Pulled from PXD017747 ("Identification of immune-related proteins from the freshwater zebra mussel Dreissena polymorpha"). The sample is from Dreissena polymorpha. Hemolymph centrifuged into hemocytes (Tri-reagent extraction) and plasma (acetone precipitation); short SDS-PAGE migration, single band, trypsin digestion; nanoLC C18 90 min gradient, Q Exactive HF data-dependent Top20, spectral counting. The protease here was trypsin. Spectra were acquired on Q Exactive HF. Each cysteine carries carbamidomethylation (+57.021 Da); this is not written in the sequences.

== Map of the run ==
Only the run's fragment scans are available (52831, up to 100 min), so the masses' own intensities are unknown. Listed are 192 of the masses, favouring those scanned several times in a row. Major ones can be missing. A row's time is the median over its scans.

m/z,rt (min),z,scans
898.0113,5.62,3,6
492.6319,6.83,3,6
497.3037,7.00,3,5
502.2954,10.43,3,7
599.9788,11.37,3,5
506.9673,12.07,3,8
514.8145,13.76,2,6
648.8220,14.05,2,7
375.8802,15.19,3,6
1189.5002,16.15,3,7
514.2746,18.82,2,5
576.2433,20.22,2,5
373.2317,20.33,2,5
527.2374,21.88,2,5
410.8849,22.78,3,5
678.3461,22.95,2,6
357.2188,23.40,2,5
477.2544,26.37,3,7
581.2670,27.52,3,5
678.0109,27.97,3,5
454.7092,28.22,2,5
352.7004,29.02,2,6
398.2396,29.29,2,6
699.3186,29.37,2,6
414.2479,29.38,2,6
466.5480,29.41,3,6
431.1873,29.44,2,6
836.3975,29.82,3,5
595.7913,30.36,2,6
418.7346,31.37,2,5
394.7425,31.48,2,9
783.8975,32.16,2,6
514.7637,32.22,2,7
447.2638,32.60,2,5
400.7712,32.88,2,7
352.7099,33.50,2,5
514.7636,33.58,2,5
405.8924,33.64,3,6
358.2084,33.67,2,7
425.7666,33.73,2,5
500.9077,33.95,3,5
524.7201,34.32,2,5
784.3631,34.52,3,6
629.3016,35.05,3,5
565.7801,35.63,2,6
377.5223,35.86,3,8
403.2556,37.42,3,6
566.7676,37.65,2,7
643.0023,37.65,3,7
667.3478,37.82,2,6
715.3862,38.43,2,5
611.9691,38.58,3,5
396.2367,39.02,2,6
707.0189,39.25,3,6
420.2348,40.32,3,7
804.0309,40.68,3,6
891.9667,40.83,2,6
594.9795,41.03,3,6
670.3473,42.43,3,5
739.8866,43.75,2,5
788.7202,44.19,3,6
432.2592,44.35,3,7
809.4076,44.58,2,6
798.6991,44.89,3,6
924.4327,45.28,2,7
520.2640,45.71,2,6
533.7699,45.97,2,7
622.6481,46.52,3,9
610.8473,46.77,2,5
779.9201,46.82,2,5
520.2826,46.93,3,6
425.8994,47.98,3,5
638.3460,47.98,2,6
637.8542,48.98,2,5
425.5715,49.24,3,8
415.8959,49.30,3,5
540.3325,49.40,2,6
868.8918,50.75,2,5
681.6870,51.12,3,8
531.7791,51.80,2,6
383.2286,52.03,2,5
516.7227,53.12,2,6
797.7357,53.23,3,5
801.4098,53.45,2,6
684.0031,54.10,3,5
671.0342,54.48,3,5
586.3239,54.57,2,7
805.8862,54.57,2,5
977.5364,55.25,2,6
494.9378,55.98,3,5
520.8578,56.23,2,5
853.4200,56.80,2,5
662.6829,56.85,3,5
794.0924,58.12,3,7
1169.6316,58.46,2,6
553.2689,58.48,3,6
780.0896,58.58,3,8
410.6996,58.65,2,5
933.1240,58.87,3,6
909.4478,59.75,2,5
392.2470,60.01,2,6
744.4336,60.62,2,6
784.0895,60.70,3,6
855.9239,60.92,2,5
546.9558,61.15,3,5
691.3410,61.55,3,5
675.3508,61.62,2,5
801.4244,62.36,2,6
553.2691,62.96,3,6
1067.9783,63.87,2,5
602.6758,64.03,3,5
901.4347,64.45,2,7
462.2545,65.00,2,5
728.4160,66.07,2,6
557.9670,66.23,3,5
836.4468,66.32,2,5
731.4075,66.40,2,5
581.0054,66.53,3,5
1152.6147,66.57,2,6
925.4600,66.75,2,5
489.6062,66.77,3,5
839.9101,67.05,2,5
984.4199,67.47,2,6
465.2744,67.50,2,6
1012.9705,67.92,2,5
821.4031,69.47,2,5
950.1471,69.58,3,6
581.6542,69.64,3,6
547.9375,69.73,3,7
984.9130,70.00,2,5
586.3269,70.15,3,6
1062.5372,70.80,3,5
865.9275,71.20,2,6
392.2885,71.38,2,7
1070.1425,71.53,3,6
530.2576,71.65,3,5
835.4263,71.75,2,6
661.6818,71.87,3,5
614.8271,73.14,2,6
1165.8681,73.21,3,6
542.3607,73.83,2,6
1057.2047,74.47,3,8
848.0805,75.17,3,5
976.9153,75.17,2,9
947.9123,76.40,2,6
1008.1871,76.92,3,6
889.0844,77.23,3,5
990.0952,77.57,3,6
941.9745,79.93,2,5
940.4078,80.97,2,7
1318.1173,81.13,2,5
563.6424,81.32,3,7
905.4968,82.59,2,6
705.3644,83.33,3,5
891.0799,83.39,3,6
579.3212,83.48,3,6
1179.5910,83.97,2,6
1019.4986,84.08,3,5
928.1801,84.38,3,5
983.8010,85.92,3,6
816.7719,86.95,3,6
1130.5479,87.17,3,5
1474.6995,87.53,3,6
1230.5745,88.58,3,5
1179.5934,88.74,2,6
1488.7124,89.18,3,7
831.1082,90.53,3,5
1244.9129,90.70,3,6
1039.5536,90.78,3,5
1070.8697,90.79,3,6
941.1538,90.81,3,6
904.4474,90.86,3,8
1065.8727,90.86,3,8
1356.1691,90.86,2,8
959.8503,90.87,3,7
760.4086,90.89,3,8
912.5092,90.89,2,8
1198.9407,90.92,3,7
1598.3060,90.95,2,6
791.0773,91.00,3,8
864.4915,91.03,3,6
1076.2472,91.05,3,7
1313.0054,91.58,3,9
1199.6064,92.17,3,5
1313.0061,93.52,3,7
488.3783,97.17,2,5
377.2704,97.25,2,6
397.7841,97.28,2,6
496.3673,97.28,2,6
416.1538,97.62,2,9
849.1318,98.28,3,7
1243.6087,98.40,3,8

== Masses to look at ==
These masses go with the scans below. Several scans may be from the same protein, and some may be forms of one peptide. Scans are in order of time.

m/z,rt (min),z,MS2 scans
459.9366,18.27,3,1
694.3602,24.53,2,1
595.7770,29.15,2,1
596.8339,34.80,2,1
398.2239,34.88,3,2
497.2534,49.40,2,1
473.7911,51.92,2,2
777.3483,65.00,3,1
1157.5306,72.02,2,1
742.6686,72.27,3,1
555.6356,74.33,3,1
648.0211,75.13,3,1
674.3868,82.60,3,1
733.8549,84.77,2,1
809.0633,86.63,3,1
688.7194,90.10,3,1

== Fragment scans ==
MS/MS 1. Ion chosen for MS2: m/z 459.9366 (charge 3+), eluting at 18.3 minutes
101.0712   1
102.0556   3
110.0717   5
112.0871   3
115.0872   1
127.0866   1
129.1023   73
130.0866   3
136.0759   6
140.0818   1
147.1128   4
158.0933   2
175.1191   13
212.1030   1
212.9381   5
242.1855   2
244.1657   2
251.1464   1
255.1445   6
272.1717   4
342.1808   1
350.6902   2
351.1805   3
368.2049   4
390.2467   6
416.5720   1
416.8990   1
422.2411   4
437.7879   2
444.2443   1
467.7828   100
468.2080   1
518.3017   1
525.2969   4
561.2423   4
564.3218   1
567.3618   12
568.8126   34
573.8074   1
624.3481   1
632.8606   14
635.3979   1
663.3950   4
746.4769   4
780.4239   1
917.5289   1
Peak labels: 175.1191 is y1, 272.1717 is y2, 567.3618 is y5, 467.7828 is y8^2, 525.2969 is y9^2, 568.8126 is y10^2, 632.8606 is y11^2, 422.2411 is y11^3, 242.1855 is b2, 444.2443 is b4, 158.0933 is y1-NH3, 255.1445 is y2-NH3, 917.5289 is y8-NH3, 624.3481 is y11-NH3^2, 212.1030 is int. PN, 368.2049 is int. PNR, 564.3218 is int. PNRPV, 663.3950 is int. PNRPVV, 112.0871 is imm(R-NH3)
Peptide: IKSDPNRPVVPR 99%

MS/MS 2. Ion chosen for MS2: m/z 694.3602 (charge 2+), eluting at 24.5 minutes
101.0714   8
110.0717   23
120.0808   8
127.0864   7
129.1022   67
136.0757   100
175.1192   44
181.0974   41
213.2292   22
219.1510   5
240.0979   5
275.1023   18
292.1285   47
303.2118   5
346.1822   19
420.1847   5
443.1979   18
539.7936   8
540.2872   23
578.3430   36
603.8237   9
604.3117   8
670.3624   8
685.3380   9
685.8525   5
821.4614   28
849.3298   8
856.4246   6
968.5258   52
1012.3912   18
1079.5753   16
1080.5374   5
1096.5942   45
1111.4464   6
Peak labels: 175.1192 is y1, 303.2118 is y2, 578.3430 is y4, 821.4614 is y6, 968.5258 is y7, 1096.5942 is y8, 292.1285 is b2, 420.1847 is b3, 1079.5753 is y8-NH3, 539.7936 is y8-H2O^2, 540.2872 is y8-NH3^2, 603.8237 is y9-H2O^2, 604.3117 is y9-NH3^2, 275.1023 is b2-NH3, 685.8525 is precursor-NH3^2, 101.0714 is imm(Q), 120.0808 is imm(F), 136.0757 is imm(Y)
Peptide: YQQFKDFQKR 99%

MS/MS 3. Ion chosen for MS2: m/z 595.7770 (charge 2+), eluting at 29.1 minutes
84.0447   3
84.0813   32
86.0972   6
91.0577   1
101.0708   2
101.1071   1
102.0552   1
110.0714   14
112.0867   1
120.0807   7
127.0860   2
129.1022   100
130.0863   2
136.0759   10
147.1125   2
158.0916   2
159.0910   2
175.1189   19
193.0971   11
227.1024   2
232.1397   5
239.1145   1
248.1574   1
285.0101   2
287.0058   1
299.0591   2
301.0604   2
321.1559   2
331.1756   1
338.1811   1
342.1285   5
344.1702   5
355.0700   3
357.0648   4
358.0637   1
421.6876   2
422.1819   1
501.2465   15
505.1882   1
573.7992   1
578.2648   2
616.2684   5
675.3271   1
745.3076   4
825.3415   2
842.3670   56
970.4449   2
Peak labels: 175.1189 is y1, 338.1811 is y2, 501.2465 is y3, 616.2684 is y4, 745.3076 is y5, 842.3670 is y6, 421.6876 is y6^2, 970.4449 is y7, 158.0916 is y1-NH3, 321.1559 is y2-NH3, 825.3415 is y6-NH3, 331.1756 is b3-H2O, 193.0971 is a2, 342.1285 is int. PED, 505.1882 is int. PEDY, 84.0447 is imm(E-H2O), 84.0813 is imm(K-NH3), 101.1071 is imm(K), 102.0552 is imm(E), 112.0867 is imm(R-NH3), 136.0759 is imm(Y)
Peptide: GYKPEDYYR 99%

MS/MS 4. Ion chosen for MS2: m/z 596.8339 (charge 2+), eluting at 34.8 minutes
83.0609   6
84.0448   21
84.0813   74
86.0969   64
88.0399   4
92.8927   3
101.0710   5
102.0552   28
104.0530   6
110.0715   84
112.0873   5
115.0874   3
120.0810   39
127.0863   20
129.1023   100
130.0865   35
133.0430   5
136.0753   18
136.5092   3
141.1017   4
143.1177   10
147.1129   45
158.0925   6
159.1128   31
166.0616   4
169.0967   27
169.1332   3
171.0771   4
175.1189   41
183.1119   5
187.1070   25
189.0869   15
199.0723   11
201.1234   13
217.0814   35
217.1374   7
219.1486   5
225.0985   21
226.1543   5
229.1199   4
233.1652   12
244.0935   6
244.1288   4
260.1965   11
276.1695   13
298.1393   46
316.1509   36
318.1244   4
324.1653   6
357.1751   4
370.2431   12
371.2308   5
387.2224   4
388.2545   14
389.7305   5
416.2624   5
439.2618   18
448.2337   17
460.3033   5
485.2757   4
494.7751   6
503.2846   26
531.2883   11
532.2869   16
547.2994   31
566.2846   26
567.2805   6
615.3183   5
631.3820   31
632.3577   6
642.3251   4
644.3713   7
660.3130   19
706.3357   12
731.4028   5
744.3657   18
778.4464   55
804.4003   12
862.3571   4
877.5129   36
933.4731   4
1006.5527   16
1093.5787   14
Peak labels: 147.1129 is y1, 260.1965 is y2, 388.2545 is y3, 503.2846 is y4, 631.3820 is y5, 778.4464 is y6, 389.7305 is y6^2, 877.5129 is y7, 439.2618 is y7^2, 1006.5527 is y8, 1093.5787 is y9, 547.2994 is y9^2, 187.1070 is b2, 316.1509 is b3, 933.4731 is b8, 129.1023 is y1-H2O, 130.0865 is y1-NH3, 370.2431 is y3-H2O, 371.2308 is y3-NH3, 485.2757 is y4-H2O, 494.7751 is y8-H2O^2, 169.0967 is b2-H2O, 298.1393 is b3-H2O, 159.1128 is a2, 189.0869 is int. SE-CO, 199.0723 is int. SE-H2O, 201.1234 is int. EV-CO, 217.0814 is int. SE, 229.1199 is int. EV, 244.0935 is int. DQ, 244.1288 is int. KD, 276.1695 is int. FK, 357.1751 is int. DQL, 84.0448 is imm(E-H2O), 84.0813 is imm(K-NH3), 86.0969 is imm(L/I), 88.0399 is imm(D), 101.0710 is imm(Q), 102.0552 is imm(E), 120.0810 is imm(F)
Peptide: VSEVFKDQLK 99%

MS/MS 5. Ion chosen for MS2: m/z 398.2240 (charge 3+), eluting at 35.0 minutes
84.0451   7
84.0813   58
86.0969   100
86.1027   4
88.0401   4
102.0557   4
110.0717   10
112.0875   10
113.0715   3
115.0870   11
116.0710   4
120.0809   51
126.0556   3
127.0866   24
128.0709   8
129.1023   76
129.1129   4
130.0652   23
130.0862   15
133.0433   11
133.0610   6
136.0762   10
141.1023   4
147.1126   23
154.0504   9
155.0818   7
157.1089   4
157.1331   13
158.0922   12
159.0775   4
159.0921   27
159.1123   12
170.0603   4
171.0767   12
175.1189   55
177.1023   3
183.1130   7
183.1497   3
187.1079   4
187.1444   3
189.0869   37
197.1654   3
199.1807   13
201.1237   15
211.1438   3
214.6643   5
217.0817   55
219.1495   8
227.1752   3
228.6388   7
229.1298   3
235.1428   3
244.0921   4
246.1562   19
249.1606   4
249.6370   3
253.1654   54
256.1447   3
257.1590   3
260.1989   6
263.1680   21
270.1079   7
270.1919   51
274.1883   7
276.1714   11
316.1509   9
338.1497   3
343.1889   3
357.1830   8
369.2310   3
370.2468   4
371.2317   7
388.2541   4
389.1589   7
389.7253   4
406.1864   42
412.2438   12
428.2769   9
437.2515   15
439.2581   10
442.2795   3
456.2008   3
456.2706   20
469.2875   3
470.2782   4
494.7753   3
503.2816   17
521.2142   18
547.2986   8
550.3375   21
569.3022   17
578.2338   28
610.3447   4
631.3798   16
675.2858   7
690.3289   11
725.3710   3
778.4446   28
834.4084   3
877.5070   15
The same neutral mass as scan 4, at another charge and at about the same time. Shared peaks include scan 4's y3, y4, y5, y6, y6^2, y7, y7^2 and y9^2.
Peak labels: 147.1126 is y1, 260.1989 is y2, 388.2541 is y3, 503.2816 is y4, 631.3798 is y5, 778.4446 is y6, 389.7253 is y6^2, 877.5070 is y7, 439.2581 is y7^2, 547.2986 is y9^2, 187.1079 is b2, 316.1509 is b3, 129.1023 is y1-H2O, 130.0862 is y1-NH3, 370.2468 is y3-H2O, 371.2317 is y3-NH3, 494.7753 is y8-H2O^2, 159.1123 is a2, 84.0451 is imm(E-H2O), 84.0813 is imm(K-NH3), 86.0969 is imm(L/I), 88.0401 is imm(D), 102.0557 is imm(E), 120.0809 is imm(F)
Peptide: VSEVFKDQLK 99%

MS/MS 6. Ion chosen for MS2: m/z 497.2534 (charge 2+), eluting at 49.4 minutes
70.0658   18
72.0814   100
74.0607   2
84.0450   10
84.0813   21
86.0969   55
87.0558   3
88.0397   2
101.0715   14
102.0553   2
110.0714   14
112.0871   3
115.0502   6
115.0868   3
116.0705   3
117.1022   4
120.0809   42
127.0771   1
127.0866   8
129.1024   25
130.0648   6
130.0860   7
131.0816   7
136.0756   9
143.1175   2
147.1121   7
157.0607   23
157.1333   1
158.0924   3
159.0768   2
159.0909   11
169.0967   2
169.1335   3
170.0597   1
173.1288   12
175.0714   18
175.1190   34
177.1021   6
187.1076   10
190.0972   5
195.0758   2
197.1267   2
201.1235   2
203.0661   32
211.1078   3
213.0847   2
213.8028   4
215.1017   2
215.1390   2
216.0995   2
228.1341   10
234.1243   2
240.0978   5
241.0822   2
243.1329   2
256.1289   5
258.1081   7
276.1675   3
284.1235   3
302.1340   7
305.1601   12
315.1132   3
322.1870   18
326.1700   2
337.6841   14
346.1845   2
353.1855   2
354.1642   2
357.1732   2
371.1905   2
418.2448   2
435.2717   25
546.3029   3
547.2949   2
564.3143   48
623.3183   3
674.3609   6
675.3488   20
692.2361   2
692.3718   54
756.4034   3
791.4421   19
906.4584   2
Peak labels: 175.1190 is y1, 322.1870 is y2, 435.2717 is y3, 564.3143 is y4, 692.3718 is y5, 791.4421 is y6, 203.0661 is b2, 302.1340 is b3, 158.0924 is y1-NH3, 305.1601 is y2-NH3, 418.2448 is y3-NH3, 546.3029 is y4-H2O, 674.3609 is y5-H2O, 675.3488 is y5-NH3, 337.6841 is y5-H2O^2, 284.1235 is b3-H2O, 175.0714 is a2, 187.1076 is int. DV-CO, 215.1017 is int. DV, 215.1390 is int. EI-CO, 228.1341 is int. VQ, 240.0978 is int. QE-H2O, 243.1329 is int. EI, 258.1081 is int. QE, 371.1905 is int. QEI, 72.0814 is imm(V), 84.0450 is imm(E-H2O), 86.0969 is imm(L/I), 88.0397 is imm(D), 101.0715 is imm(Q), 102.0553 is imm(E), 112.0871 is imm(R-NH3), 120.0809 is imm(F)
Peptide: SDVQEIFR 99%

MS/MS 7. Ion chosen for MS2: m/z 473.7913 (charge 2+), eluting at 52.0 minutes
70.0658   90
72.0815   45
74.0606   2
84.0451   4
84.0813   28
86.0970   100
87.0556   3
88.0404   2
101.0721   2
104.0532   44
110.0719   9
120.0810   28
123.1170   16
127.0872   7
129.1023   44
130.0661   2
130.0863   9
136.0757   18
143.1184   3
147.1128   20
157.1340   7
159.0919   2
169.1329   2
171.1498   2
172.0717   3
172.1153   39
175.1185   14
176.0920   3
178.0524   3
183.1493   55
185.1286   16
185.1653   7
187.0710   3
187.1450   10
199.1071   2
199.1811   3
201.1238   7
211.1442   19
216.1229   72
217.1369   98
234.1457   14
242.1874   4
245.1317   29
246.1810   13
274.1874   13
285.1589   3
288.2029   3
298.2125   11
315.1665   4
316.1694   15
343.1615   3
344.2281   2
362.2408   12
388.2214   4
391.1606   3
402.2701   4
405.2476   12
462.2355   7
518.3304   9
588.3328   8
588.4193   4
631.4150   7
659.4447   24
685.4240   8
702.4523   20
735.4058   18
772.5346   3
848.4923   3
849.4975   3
Peak labels: 147.1128 is y1, 234.1457 is y2, 405.2476 is y3, 518.3304 is y4, 631.4150 is y5, 702.4523 is y6, 245.1317 is b2, 316.1694 is b3, 129.1023 is y1-H2O, 130.0863 is y1-NH3, 388.2214 is y3-NH3, 685.4240 is y6-NH3, 217.1369 is a2, 298.2125 is int. LAL, 84.0813 is imm(K-NH3), 86.0970 is imm(L/I), 104.0532 is imm(M)
Peptide: MLALIK[Carbamyl]SK 90%

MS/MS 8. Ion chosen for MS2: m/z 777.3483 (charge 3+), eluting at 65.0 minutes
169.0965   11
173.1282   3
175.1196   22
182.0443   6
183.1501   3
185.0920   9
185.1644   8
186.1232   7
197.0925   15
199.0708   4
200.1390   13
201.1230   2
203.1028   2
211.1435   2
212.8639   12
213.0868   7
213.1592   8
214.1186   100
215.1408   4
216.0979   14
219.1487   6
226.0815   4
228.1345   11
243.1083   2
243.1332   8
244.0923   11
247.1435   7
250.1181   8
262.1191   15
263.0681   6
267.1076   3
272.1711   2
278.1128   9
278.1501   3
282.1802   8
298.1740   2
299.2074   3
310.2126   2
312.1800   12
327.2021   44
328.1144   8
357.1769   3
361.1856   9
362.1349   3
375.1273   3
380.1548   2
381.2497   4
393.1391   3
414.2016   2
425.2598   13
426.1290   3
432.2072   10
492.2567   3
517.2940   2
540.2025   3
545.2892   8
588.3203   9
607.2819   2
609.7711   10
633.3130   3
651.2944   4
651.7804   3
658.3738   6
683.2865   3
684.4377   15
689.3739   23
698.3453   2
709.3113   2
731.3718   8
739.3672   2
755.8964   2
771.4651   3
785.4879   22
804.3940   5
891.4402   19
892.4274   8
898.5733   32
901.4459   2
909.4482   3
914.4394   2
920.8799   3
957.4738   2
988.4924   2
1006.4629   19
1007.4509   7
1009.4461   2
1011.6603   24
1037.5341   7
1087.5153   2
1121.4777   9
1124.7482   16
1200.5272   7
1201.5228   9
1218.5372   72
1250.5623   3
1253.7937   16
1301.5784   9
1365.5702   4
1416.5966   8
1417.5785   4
Peak labels: 175.1196 is y1, 312.1800 is y2, 425.2598 is y3, 588.3203 is y4, 689.3739 is y5, 804.3940 is y6, 891.4402 is y7, 1006.4629 is y8, 1121.4777 is y9, 1218.5372 is y10, 609.7711 is y10^2, 1365.5702 is y11, 683.2865 is y11^2, 214.1186 is b2, 327.2021 is b3, 1200.5272 is y10-H2O, 1201.5228 is y10-NH3, 1301.5784 is y11-CH4SO, 651.2944 is y11-CH4SO^2, 1416.5966 is y12-CH4SO, 197.0925 is b2-NH3, 186.1232 is a2, 299.2074 is a3, 185.0920 is int. PD-CO, 185.1644 is int. IV-CO, 200.1390 is int. NI-CO, 213.0868 is int. PD, 213.1592 is int. IV, 219.1487 is int. VF-CO, 228.1345 is int. NI, 247.1435 is int. VF, 250.1181 is int. NY-CO, 262.1191 is int. FN, 263.0681 is int. DM[Oxidation], 278.1128 is int. NY, 328.1144 is int. PDD, 361.1856 is int. VFN, 393.1391 is int. NYD, 426.1290 is int. YDM[Oxidation]
Peptide: VNIVFNYDM[Oxidation]PDDSDTYLHR 99%

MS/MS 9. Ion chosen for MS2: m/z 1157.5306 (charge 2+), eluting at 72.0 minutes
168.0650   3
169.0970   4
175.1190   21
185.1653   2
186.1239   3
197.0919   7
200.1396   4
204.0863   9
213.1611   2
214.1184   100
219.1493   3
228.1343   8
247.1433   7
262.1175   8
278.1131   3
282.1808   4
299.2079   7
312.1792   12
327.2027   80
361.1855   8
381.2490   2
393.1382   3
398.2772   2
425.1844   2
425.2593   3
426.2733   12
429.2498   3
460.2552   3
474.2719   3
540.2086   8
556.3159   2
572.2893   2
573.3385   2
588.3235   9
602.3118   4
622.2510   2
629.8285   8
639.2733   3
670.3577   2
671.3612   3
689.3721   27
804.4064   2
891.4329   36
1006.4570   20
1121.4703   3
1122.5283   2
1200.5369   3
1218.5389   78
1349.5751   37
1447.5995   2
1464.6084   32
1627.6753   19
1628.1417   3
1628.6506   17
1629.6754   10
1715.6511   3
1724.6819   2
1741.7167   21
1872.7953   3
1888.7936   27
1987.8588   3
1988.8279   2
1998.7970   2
Against scan 8, the neutral mass is about 15.98 Da lighter. Shared peaks include scan 8's y3, y4, y5, y6, y7, y8, y9 and y10. Moved by the same mass: scan 8's y11 to 1349.5751.
Peak labels: 175.1190 is y1, 312.1792 is y2, 425.2593 is y3, 588.3235 is y4, 689.3721 is y5, 804.4064 is y6, 891.4329 is y7, 1006.4570 is y8, 1121.4703 is y9, 1218.5389 is y10, 1349.5751 is y11, 1464.6084 is y12, 1627.6753 is y13, 1741.7167 is y14, 1888.7936 is y15, 1987.8588 is y16, 214.1184 is b2, 327.2027 is b3, 426.2733 is b4, 573.3385 is b5, 671.3612 is y5-H2O, 1200.5369 is y10-H2O, 1447.5995 is y12-NH3, 1724.6819 is y14-NH3, 197.0919 is b2-NH3, 556.3159 is b5-NH3, 670.3577 is b6-NH3, 1872.7953 is b16-NH3, 186.1239 is a2, 299.2079 is a3, 398.2772 is a4, 185.1653 is int. IV-CO, 200.1396 is int. NI-CO, 213.1611 is int. IV, 219.1493 is int. VF-CO, 228.1343 is int. NI, 247.1433 is int. VF, 262.1175 is int. FN, 278.1131 is int. NY, 361.1855 is int. VFN, 393.1382 is int. NYD, 425.1844 is int. FNY, 474.2719 is int. NIVF, 540.2086 is int. FNYD
Peptide: VNIVFNYDMPDDSDTYLHR 99%

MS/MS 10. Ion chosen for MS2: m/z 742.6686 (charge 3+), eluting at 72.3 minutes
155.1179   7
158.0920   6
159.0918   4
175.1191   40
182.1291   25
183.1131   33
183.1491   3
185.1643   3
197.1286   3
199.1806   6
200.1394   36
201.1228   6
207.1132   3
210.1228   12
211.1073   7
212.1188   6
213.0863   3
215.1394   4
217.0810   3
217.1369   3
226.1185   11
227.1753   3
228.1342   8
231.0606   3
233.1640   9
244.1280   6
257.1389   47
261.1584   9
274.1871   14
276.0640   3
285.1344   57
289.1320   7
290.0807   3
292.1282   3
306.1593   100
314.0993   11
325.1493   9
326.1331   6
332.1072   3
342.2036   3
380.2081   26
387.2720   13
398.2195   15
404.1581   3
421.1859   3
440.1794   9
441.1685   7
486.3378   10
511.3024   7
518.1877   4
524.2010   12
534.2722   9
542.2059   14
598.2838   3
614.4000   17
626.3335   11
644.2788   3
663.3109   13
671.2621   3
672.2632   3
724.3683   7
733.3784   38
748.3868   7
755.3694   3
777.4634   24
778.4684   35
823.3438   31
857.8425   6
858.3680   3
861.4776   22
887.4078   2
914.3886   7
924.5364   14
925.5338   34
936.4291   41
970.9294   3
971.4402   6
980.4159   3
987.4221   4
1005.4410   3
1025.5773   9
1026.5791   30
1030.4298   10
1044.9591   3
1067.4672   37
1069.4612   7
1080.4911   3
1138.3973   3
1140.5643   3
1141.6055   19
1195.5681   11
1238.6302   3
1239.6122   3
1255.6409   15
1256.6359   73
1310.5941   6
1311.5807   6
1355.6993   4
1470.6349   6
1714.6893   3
Peak labels: 175.1191 is y1, 306.1593 is y2, 421.1859 is y3, 534.2722 is y4, 663.3109 is y5, 823.3438 is y6, 936.4291 is y7, 1067.4672 is y8, 1195.5681 is y9, 598.2838 is y9^2, 1310.5941 is y10, 1470.6349 is y11, 1714.6893 is y13, 857.8425 is y13^2, 914.3886 is y14^2, 970.9294 is y15^2, 285.1344 is b2, 398.2195 is b3, 511.3024 is b4, 626.3335 is b5, 755.3694 is b6, 1030.4298 is b8, 158.0920 is y1-NH3, 289.1320 is y2-NH3, 404.1581 is y3-NH3, 380.2081 is b3-H2O, 257.1389 is a2, 199.1806 is int. IL-CO, 227.1753 is int. IL, 233.1640 is int. FI-CO, 244.1280 is int. DK, 261.1584 is int. FI, 276.0640 is int. CD, 290.0807 is int. EC, 342.2036 is int. ILD, 518.1877 is int. LDEC
Peptide: HFILDECDKMLCELDMR isolated at M+1 99%

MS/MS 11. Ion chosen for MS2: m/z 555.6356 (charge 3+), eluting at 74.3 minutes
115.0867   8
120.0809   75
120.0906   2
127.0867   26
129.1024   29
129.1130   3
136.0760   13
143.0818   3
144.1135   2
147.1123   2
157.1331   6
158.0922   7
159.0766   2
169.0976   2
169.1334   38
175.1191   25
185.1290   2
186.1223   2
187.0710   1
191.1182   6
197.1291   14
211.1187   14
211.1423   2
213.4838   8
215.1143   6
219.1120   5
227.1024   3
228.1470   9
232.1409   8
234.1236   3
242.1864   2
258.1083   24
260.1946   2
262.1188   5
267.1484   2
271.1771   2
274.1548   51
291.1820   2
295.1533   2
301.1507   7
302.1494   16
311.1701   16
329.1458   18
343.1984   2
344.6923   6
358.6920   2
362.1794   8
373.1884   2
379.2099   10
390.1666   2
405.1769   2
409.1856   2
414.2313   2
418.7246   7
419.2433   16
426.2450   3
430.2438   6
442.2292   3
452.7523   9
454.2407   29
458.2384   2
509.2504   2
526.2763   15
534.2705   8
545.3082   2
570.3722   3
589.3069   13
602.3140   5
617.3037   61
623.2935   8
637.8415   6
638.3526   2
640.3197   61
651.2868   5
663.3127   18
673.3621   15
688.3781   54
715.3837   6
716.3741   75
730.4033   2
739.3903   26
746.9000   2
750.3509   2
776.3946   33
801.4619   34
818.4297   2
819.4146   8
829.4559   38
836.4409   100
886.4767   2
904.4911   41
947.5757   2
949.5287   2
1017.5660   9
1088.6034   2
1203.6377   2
Peak labels: 175.1191 is y1, 232.1409 is y2, 379.2099 is y3, 526.2763 is y4, 640.3197 is y5, 739.3903 is y6, 836.4409 is y7, 418.7246 is y7^2, 949.5287 is y8, 228.1470 is b2, 454.2407 is b4, 617.3037 is b5, 716.3741 is b6, 358.6920 is b6^2, 829.4559 is b7, 158.0922 is y1-NH3, 215.1143 is y2-NH3, 362.1794 is y3-NH3, 509.2504 is y4-NH3, 623.2935 is y5-NH3, 819.4146 is y7-NH3, 211.1187 is b2-NH3, 219.1120 is b4-NH3^2, 426.2450 is a4, 589.3069 is a5, 688.3781 is a6, 801.4619 is a7, 169.1334 is int. PV-CO, 197.1291 is int. PV, 211.1423 is int. LP, 227.1024 is int. PE, 234.1236 is int. NF-CO, 262.1188 is int. NF, 311.1701 is int. PVN, 390.1666 is int. PEY, 409.1856 is int. NFF, 458.2384 is int. PVNF, 120.0809 is imm(F), 129.1130 is imm(R), 136.0760 is imm(Y)
Peptide: ARPEYVLPVNFFGR 99%

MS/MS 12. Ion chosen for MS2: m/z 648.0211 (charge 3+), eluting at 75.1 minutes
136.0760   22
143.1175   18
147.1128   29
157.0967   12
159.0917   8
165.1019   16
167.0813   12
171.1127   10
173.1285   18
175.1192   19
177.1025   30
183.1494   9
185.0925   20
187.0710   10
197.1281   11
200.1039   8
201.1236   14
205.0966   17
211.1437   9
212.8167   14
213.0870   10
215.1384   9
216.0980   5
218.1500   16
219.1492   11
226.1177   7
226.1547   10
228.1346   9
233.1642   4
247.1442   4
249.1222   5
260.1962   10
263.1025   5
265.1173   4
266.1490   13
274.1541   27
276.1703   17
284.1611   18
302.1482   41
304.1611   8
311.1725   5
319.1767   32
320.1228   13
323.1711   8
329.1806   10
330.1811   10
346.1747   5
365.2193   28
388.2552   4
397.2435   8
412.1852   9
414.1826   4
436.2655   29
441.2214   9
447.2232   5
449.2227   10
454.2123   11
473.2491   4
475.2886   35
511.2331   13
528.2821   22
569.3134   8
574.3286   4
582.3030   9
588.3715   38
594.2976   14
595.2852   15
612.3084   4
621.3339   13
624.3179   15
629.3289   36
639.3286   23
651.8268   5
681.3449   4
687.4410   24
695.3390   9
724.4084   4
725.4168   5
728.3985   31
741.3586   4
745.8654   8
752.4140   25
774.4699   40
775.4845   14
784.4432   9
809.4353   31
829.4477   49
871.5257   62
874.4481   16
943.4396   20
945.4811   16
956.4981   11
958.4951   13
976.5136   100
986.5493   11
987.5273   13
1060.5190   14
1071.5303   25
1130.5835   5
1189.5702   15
Peak labels: 147.1128 is y1, 260.1962 is y2, 388.2552 is y3, 475.2886 is y4, 588.3715 is y5, 687.4410 is y6, 774.4699 is y7, 871.5257 is y8, 436.2655 is y8^2, 986.5493 is y9, 226.1547 is b2, 582.3030 is b6, 639.3286 is b7, 752.4140 is b8, 809.4353 is b9, 956.4981 is b10, 1071.5303 is b11, 226.1177 is int. PGA, 228.1346 is int. GIG, 266.1490 is int. PSV-H2O, 284.1611 is int. PSV, 311.1725 is int. LSQ-H2O, 320.1228 is int. GFD, 323.1711 is int. PPGA, 329.1806 is int. LSQ, 397.2435 is int. PSVL, 414.1826 is int. PGAMG, 454.2123 is int. PPGAM, 511.2331 is int. PPGAMG
Peptide: KPPGAMGIGFDPSVLSQLK 99%

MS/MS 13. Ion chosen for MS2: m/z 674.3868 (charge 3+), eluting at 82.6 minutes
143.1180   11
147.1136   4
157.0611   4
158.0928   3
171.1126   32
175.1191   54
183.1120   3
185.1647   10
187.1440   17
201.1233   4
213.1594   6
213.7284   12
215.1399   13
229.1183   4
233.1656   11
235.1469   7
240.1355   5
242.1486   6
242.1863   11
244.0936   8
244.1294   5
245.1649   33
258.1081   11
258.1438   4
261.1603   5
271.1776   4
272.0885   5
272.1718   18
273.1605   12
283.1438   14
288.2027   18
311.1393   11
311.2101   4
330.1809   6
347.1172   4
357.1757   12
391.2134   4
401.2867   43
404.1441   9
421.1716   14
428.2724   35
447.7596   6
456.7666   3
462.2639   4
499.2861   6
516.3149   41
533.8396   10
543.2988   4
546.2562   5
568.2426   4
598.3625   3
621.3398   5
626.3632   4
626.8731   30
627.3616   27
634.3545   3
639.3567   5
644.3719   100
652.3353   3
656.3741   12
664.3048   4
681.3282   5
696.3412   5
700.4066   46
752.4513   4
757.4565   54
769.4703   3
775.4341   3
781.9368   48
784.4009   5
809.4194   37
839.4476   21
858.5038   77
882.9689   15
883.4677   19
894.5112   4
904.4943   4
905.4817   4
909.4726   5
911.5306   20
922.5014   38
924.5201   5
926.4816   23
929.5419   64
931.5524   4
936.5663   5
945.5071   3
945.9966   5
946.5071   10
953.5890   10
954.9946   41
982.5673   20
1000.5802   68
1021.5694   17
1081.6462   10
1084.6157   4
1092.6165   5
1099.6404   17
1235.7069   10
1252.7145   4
Peak labels: 175.1191 is y1, 288.2027 is y2, 401.2867 is y3, 516.3149 is y4, 644.3719 is y5, 757.4565 is y6, 858.5038 is y7, 929.5419 is y8, 1000.5802 is y9, 1099.6404 is y10, 242.1863 is b2, 499.2861 is b4, 809.4194 is b6, 922.5014 is b7, 1021.5694 is b8, 1092.6165 is b9, 158.0928 is y1-NH3, 271.1776 is y2-NH3, 626.3632 is y5-H2O, 911.5306 is y8-H2O, 982.5673 is y9-H2O, 904.4943 is b7-H2O, 905.4817 is b7-NH3, 894.5112 is a7, 143.1180 is int. VA-CO, 171.1126 is int. VA, 185.1647 is int. LV-CO, 187.1440 is int. TL-CO, 201.1233 is int. DI-CO, 213.1594 is int. LV, 215.1399 is int. TL, 229.1183 is int. DI, 233.1656 is int. FL-CO, 242.1486 is int. LQ, 244.0936 is int. QD, 244.1294 is int. AAT, 258.1081 is int. QE, 261.1603 is int. FL, 283.1438 is int. YF-CO, 311.1393 is int. YF, 357.1757 is int. LQD, 421.1716 is int. QEY, 568.2426 is int. QEYF
Peptide: LKQEYFLVAATLQDIIR 99%

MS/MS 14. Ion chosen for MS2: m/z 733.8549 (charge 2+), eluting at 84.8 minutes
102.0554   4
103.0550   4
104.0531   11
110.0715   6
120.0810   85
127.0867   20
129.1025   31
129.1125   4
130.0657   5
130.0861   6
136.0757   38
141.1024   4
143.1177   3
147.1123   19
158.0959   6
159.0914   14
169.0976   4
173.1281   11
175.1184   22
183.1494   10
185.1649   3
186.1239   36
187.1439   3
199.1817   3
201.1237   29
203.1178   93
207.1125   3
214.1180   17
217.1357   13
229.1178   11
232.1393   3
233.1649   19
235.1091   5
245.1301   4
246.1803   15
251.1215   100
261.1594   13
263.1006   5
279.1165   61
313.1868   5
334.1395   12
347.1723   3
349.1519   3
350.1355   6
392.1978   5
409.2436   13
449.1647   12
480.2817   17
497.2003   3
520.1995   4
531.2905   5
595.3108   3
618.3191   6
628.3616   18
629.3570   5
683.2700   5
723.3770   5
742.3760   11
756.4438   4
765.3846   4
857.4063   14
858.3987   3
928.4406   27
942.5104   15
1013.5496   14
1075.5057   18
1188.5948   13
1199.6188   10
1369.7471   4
Peak labels: 147.1123 is y1, 246.1803 is y2, 409.2436 is y3, 480.2817 is y4, 595.3108 is y5, 742.3760 is y6, 857.4063 is y7, 928.4406 is y8, 1075.5057 is y9, 1188.5948 is y10, 279.1165 is b2, 392.1978 is b3, 129.1025 is y1-H2O, 130.0861 is y1-NH3, 251.1215 is a2, 207.1125 is int. AY-CO, 217.1357 is int. ML-CO, 233.1649 is int. LF-CO, 235.1091 is int. AY, 245.1301 is int. ML, 261.1594 is int. LF, 263.1006 is int. DF, 334.1395 is int. FAD, 350.1355 is int. DAY, 449.1647 is int. ADFD, 497.2003 is int. FDAY, 104.0531 is imm(M), 120.0810 is imm(F), 136.0757 is imm(Y)
Peptide: FMLFADFDAYVK 99%

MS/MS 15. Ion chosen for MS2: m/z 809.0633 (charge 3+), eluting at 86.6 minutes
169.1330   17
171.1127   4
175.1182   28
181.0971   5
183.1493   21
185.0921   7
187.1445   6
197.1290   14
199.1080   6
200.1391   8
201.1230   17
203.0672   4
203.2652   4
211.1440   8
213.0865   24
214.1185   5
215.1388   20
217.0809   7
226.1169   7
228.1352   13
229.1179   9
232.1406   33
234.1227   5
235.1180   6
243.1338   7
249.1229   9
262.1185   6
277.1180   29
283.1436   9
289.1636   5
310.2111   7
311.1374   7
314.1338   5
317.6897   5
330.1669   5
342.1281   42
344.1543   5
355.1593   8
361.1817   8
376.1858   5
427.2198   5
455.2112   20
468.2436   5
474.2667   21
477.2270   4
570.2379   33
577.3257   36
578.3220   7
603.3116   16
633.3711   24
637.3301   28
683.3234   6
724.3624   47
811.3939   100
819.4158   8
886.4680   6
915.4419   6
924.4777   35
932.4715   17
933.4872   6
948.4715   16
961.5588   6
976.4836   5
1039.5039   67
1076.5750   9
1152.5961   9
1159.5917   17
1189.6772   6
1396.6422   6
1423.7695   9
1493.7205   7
Peak labels: 175.1182 is y1, 232.1406 is y2, 361.1817 is y3, 181.0971 is y3^2, 474.2667 is y4, 637.3301 is y5, 724.3624 is y6, 811.3939 is y7, 924.4777 is y8, 1039.5039 is y9, 1152.5961 is y10, 1493.7205 is y13, 277.1180 is b2, 376.1858 is b3, 603.3116 is b5, 932.4715 is b8, 344.1543 is y3-NH3, 915.4419 is b8-NH3, 249.1229 is a2, 183.1493 is int. LP-CO, 185.0921 is int. PD-CO, 200.1391 is int. NI-CO, 201.1230 is int. IS, 211.1440 is int. LP, 213.0865 is int. PD, 214.1185 is int. VN, 215.1388 is int. EL-CO, 217.0809 is int. SE, 228.1352 is int. NI, 229.1179 is int. EV, 243.1338 is int. EL, 330.1669 is int. ISE, 342.1281 is int. PDE, 427.2198 is int. SELP, 455.2112 is int. ELPD, 570.2379 is int. PDEID, 683.3234 is int. PDEIDI
Peptide: FEVNISELPDEIDISSYIEGR 99%

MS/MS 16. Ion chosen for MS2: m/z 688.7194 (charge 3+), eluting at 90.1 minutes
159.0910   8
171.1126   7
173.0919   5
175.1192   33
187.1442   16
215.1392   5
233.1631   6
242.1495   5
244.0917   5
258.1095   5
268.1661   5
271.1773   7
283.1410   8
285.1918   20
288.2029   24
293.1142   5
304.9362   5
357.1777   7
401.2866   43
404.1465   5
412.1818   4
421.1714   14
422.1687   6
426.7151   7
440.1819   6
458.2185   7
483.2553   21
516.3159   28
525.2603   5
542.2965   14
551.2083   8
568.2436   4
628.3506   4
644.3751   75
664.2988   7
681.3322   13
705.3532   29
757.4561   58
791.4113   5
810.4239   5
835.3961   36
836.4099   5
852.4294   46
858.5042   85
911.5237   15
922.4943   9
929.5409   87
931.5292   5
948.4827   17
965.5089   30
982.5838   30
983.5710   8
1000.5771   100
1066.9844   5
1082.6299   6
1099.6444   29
Compared with scan 13, the neutral mass is about 43.00 Da heavier. Shared peaks include scan 13's y3, y4, y5, y6, y7, y8, y9 and y10. Shifted by that mass: that scan's b2 to 285.1918, b4 to 542.2965, b6 to 852.4294, b7 to 965.5089.
Peak labels: 175.1192 is y1, 288.2029 is y2, 401.2866 is y3, 516.3159 is y4, 644.3751 is y5, 757.4561 is y6, 858.5042 is y7, 929.5409 is y8, 1000.5771 is y9, 1099.6444 is y10, 285.1918 is b2, 542.2965 is b4, 705.3532 is b5, 852.4294 is b6, 426.7151 is b6^2, 965.5089 is b7, 483.2553 is b7^2, 271.1773 is y2-NH3, 911.5237 is y8-H2O, 1082.6299 is y10-NH3, 268.1661 is b2-NH3, 525.2603 is b4-NH3, 835.3961 is b6-NH3, 948.4827 is b7-NH3, 171.1126 is int. VA, 173.0919 is int. AT, 187.1442 is int. TL-CO, 215.1392 is int. TL, 242.1495 is int. LQ, 244.0917 is int. QD, 258.1095 is int. QE, 293.1142 is int. EY, 357.1777 is int. LQD, 421.1714 is int. QEY, 422.1687 is int. EYF-H2O, 440.1819 is int. EYF, 568.2436 is int. QEYF
Peptide: [Carbamyl]-LKQEYFLVAATLQDIIR 60%; else LK[Carbamyl]QEYFLVAATLQDIIR 30%
Too few site-determining ions to place the modification firmly.

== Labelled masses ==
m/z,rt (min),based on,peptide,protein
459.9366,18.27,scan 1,IKSDPNRPVVPR,"Alpha-1,4 glucan phosphorylase (A0A9D4KVI1)"
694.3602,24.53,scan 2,YQQFKDFQKR,RNA helicase (A0A9D4J747)
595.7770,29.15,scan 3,GYKPEDYYR,"Alpha-1,4 glucan phosphorylase (A0A9D4KVI1)"
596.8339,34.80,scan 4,VSEVFKDQLK,"Alpha-1,4 glucan phosphorylase (A0A9D4KVI1)"
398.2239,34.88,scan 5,VSEVFKDQLK,"Alpha-1,4 glucan phosphorylase (A0A9D4KVI1)"
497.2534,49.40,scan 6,SDVQEIFR,RNA helicase (A0A9D4J747)
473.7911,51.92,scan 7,MLALIK[Carbamyl]SK,RNA helicase (A0A9D4J747)
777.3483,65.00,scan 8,VNIVFNYDM[Oxidation]PDDSDTYLHR,RNA helicase (A0A9D4J747)
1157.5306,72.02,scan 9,VNIVFNYDMPDDSDTYLHR,RNA helicase (A0A9D4J747)
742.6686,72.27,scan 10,HFILDECDKMLCELDMR isolated at M+1,RNA helicase (A0A9D4J747)
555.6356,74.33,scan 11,ARPEYVLPVNFFGR,"Alpha-1,4 glucan phosphorylase (A0A9D4KVI1)"
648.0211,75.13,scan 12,KPPGAMGIGFDPSVLSQLK,Uncharacterized protein (A0A9D4DZ90)
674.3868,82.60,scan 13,LKQEYFLVAATLQDIIR,"Alpha-1,4 glucan phosphorylase (A0A9D4KVI1)"
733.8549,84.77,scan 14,FMLFADFDAYVK,"Alpha-1,4 glucan phosphorylase (A0A9D4KVI1)"
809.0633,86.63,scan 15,FEVNISELPDEIDISSYIEGR,RNA helicase (A0A9D4J747)
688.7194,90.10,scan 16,[Carbamyl]-LKQEYFLVAATLQDIIR (site uncertain),"Alpha-1,4 glucan phosphorylase (A0A9D4KVI1)"

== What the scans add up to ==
- Scans 1, 3, 4, 5, 11, 13, 14 and 16: 6 peptides of Alpha-1,4 glucan phosphorylase (DPMN_089197, A0A9D4KVI1). These scans cover residues 112-125, 213-229, 510-521, 645-653, 691-702 and 707-716 of its 774 residues.
- Scans 2, 6, 7, 8, 9, 10 and 15: 6 peptides of RNA helicase (DPMN_152144, A0A9D4J747). These scans cover residues 223-230, 239-263, 377-386, 403-421 and 454-474 of its 474 residues.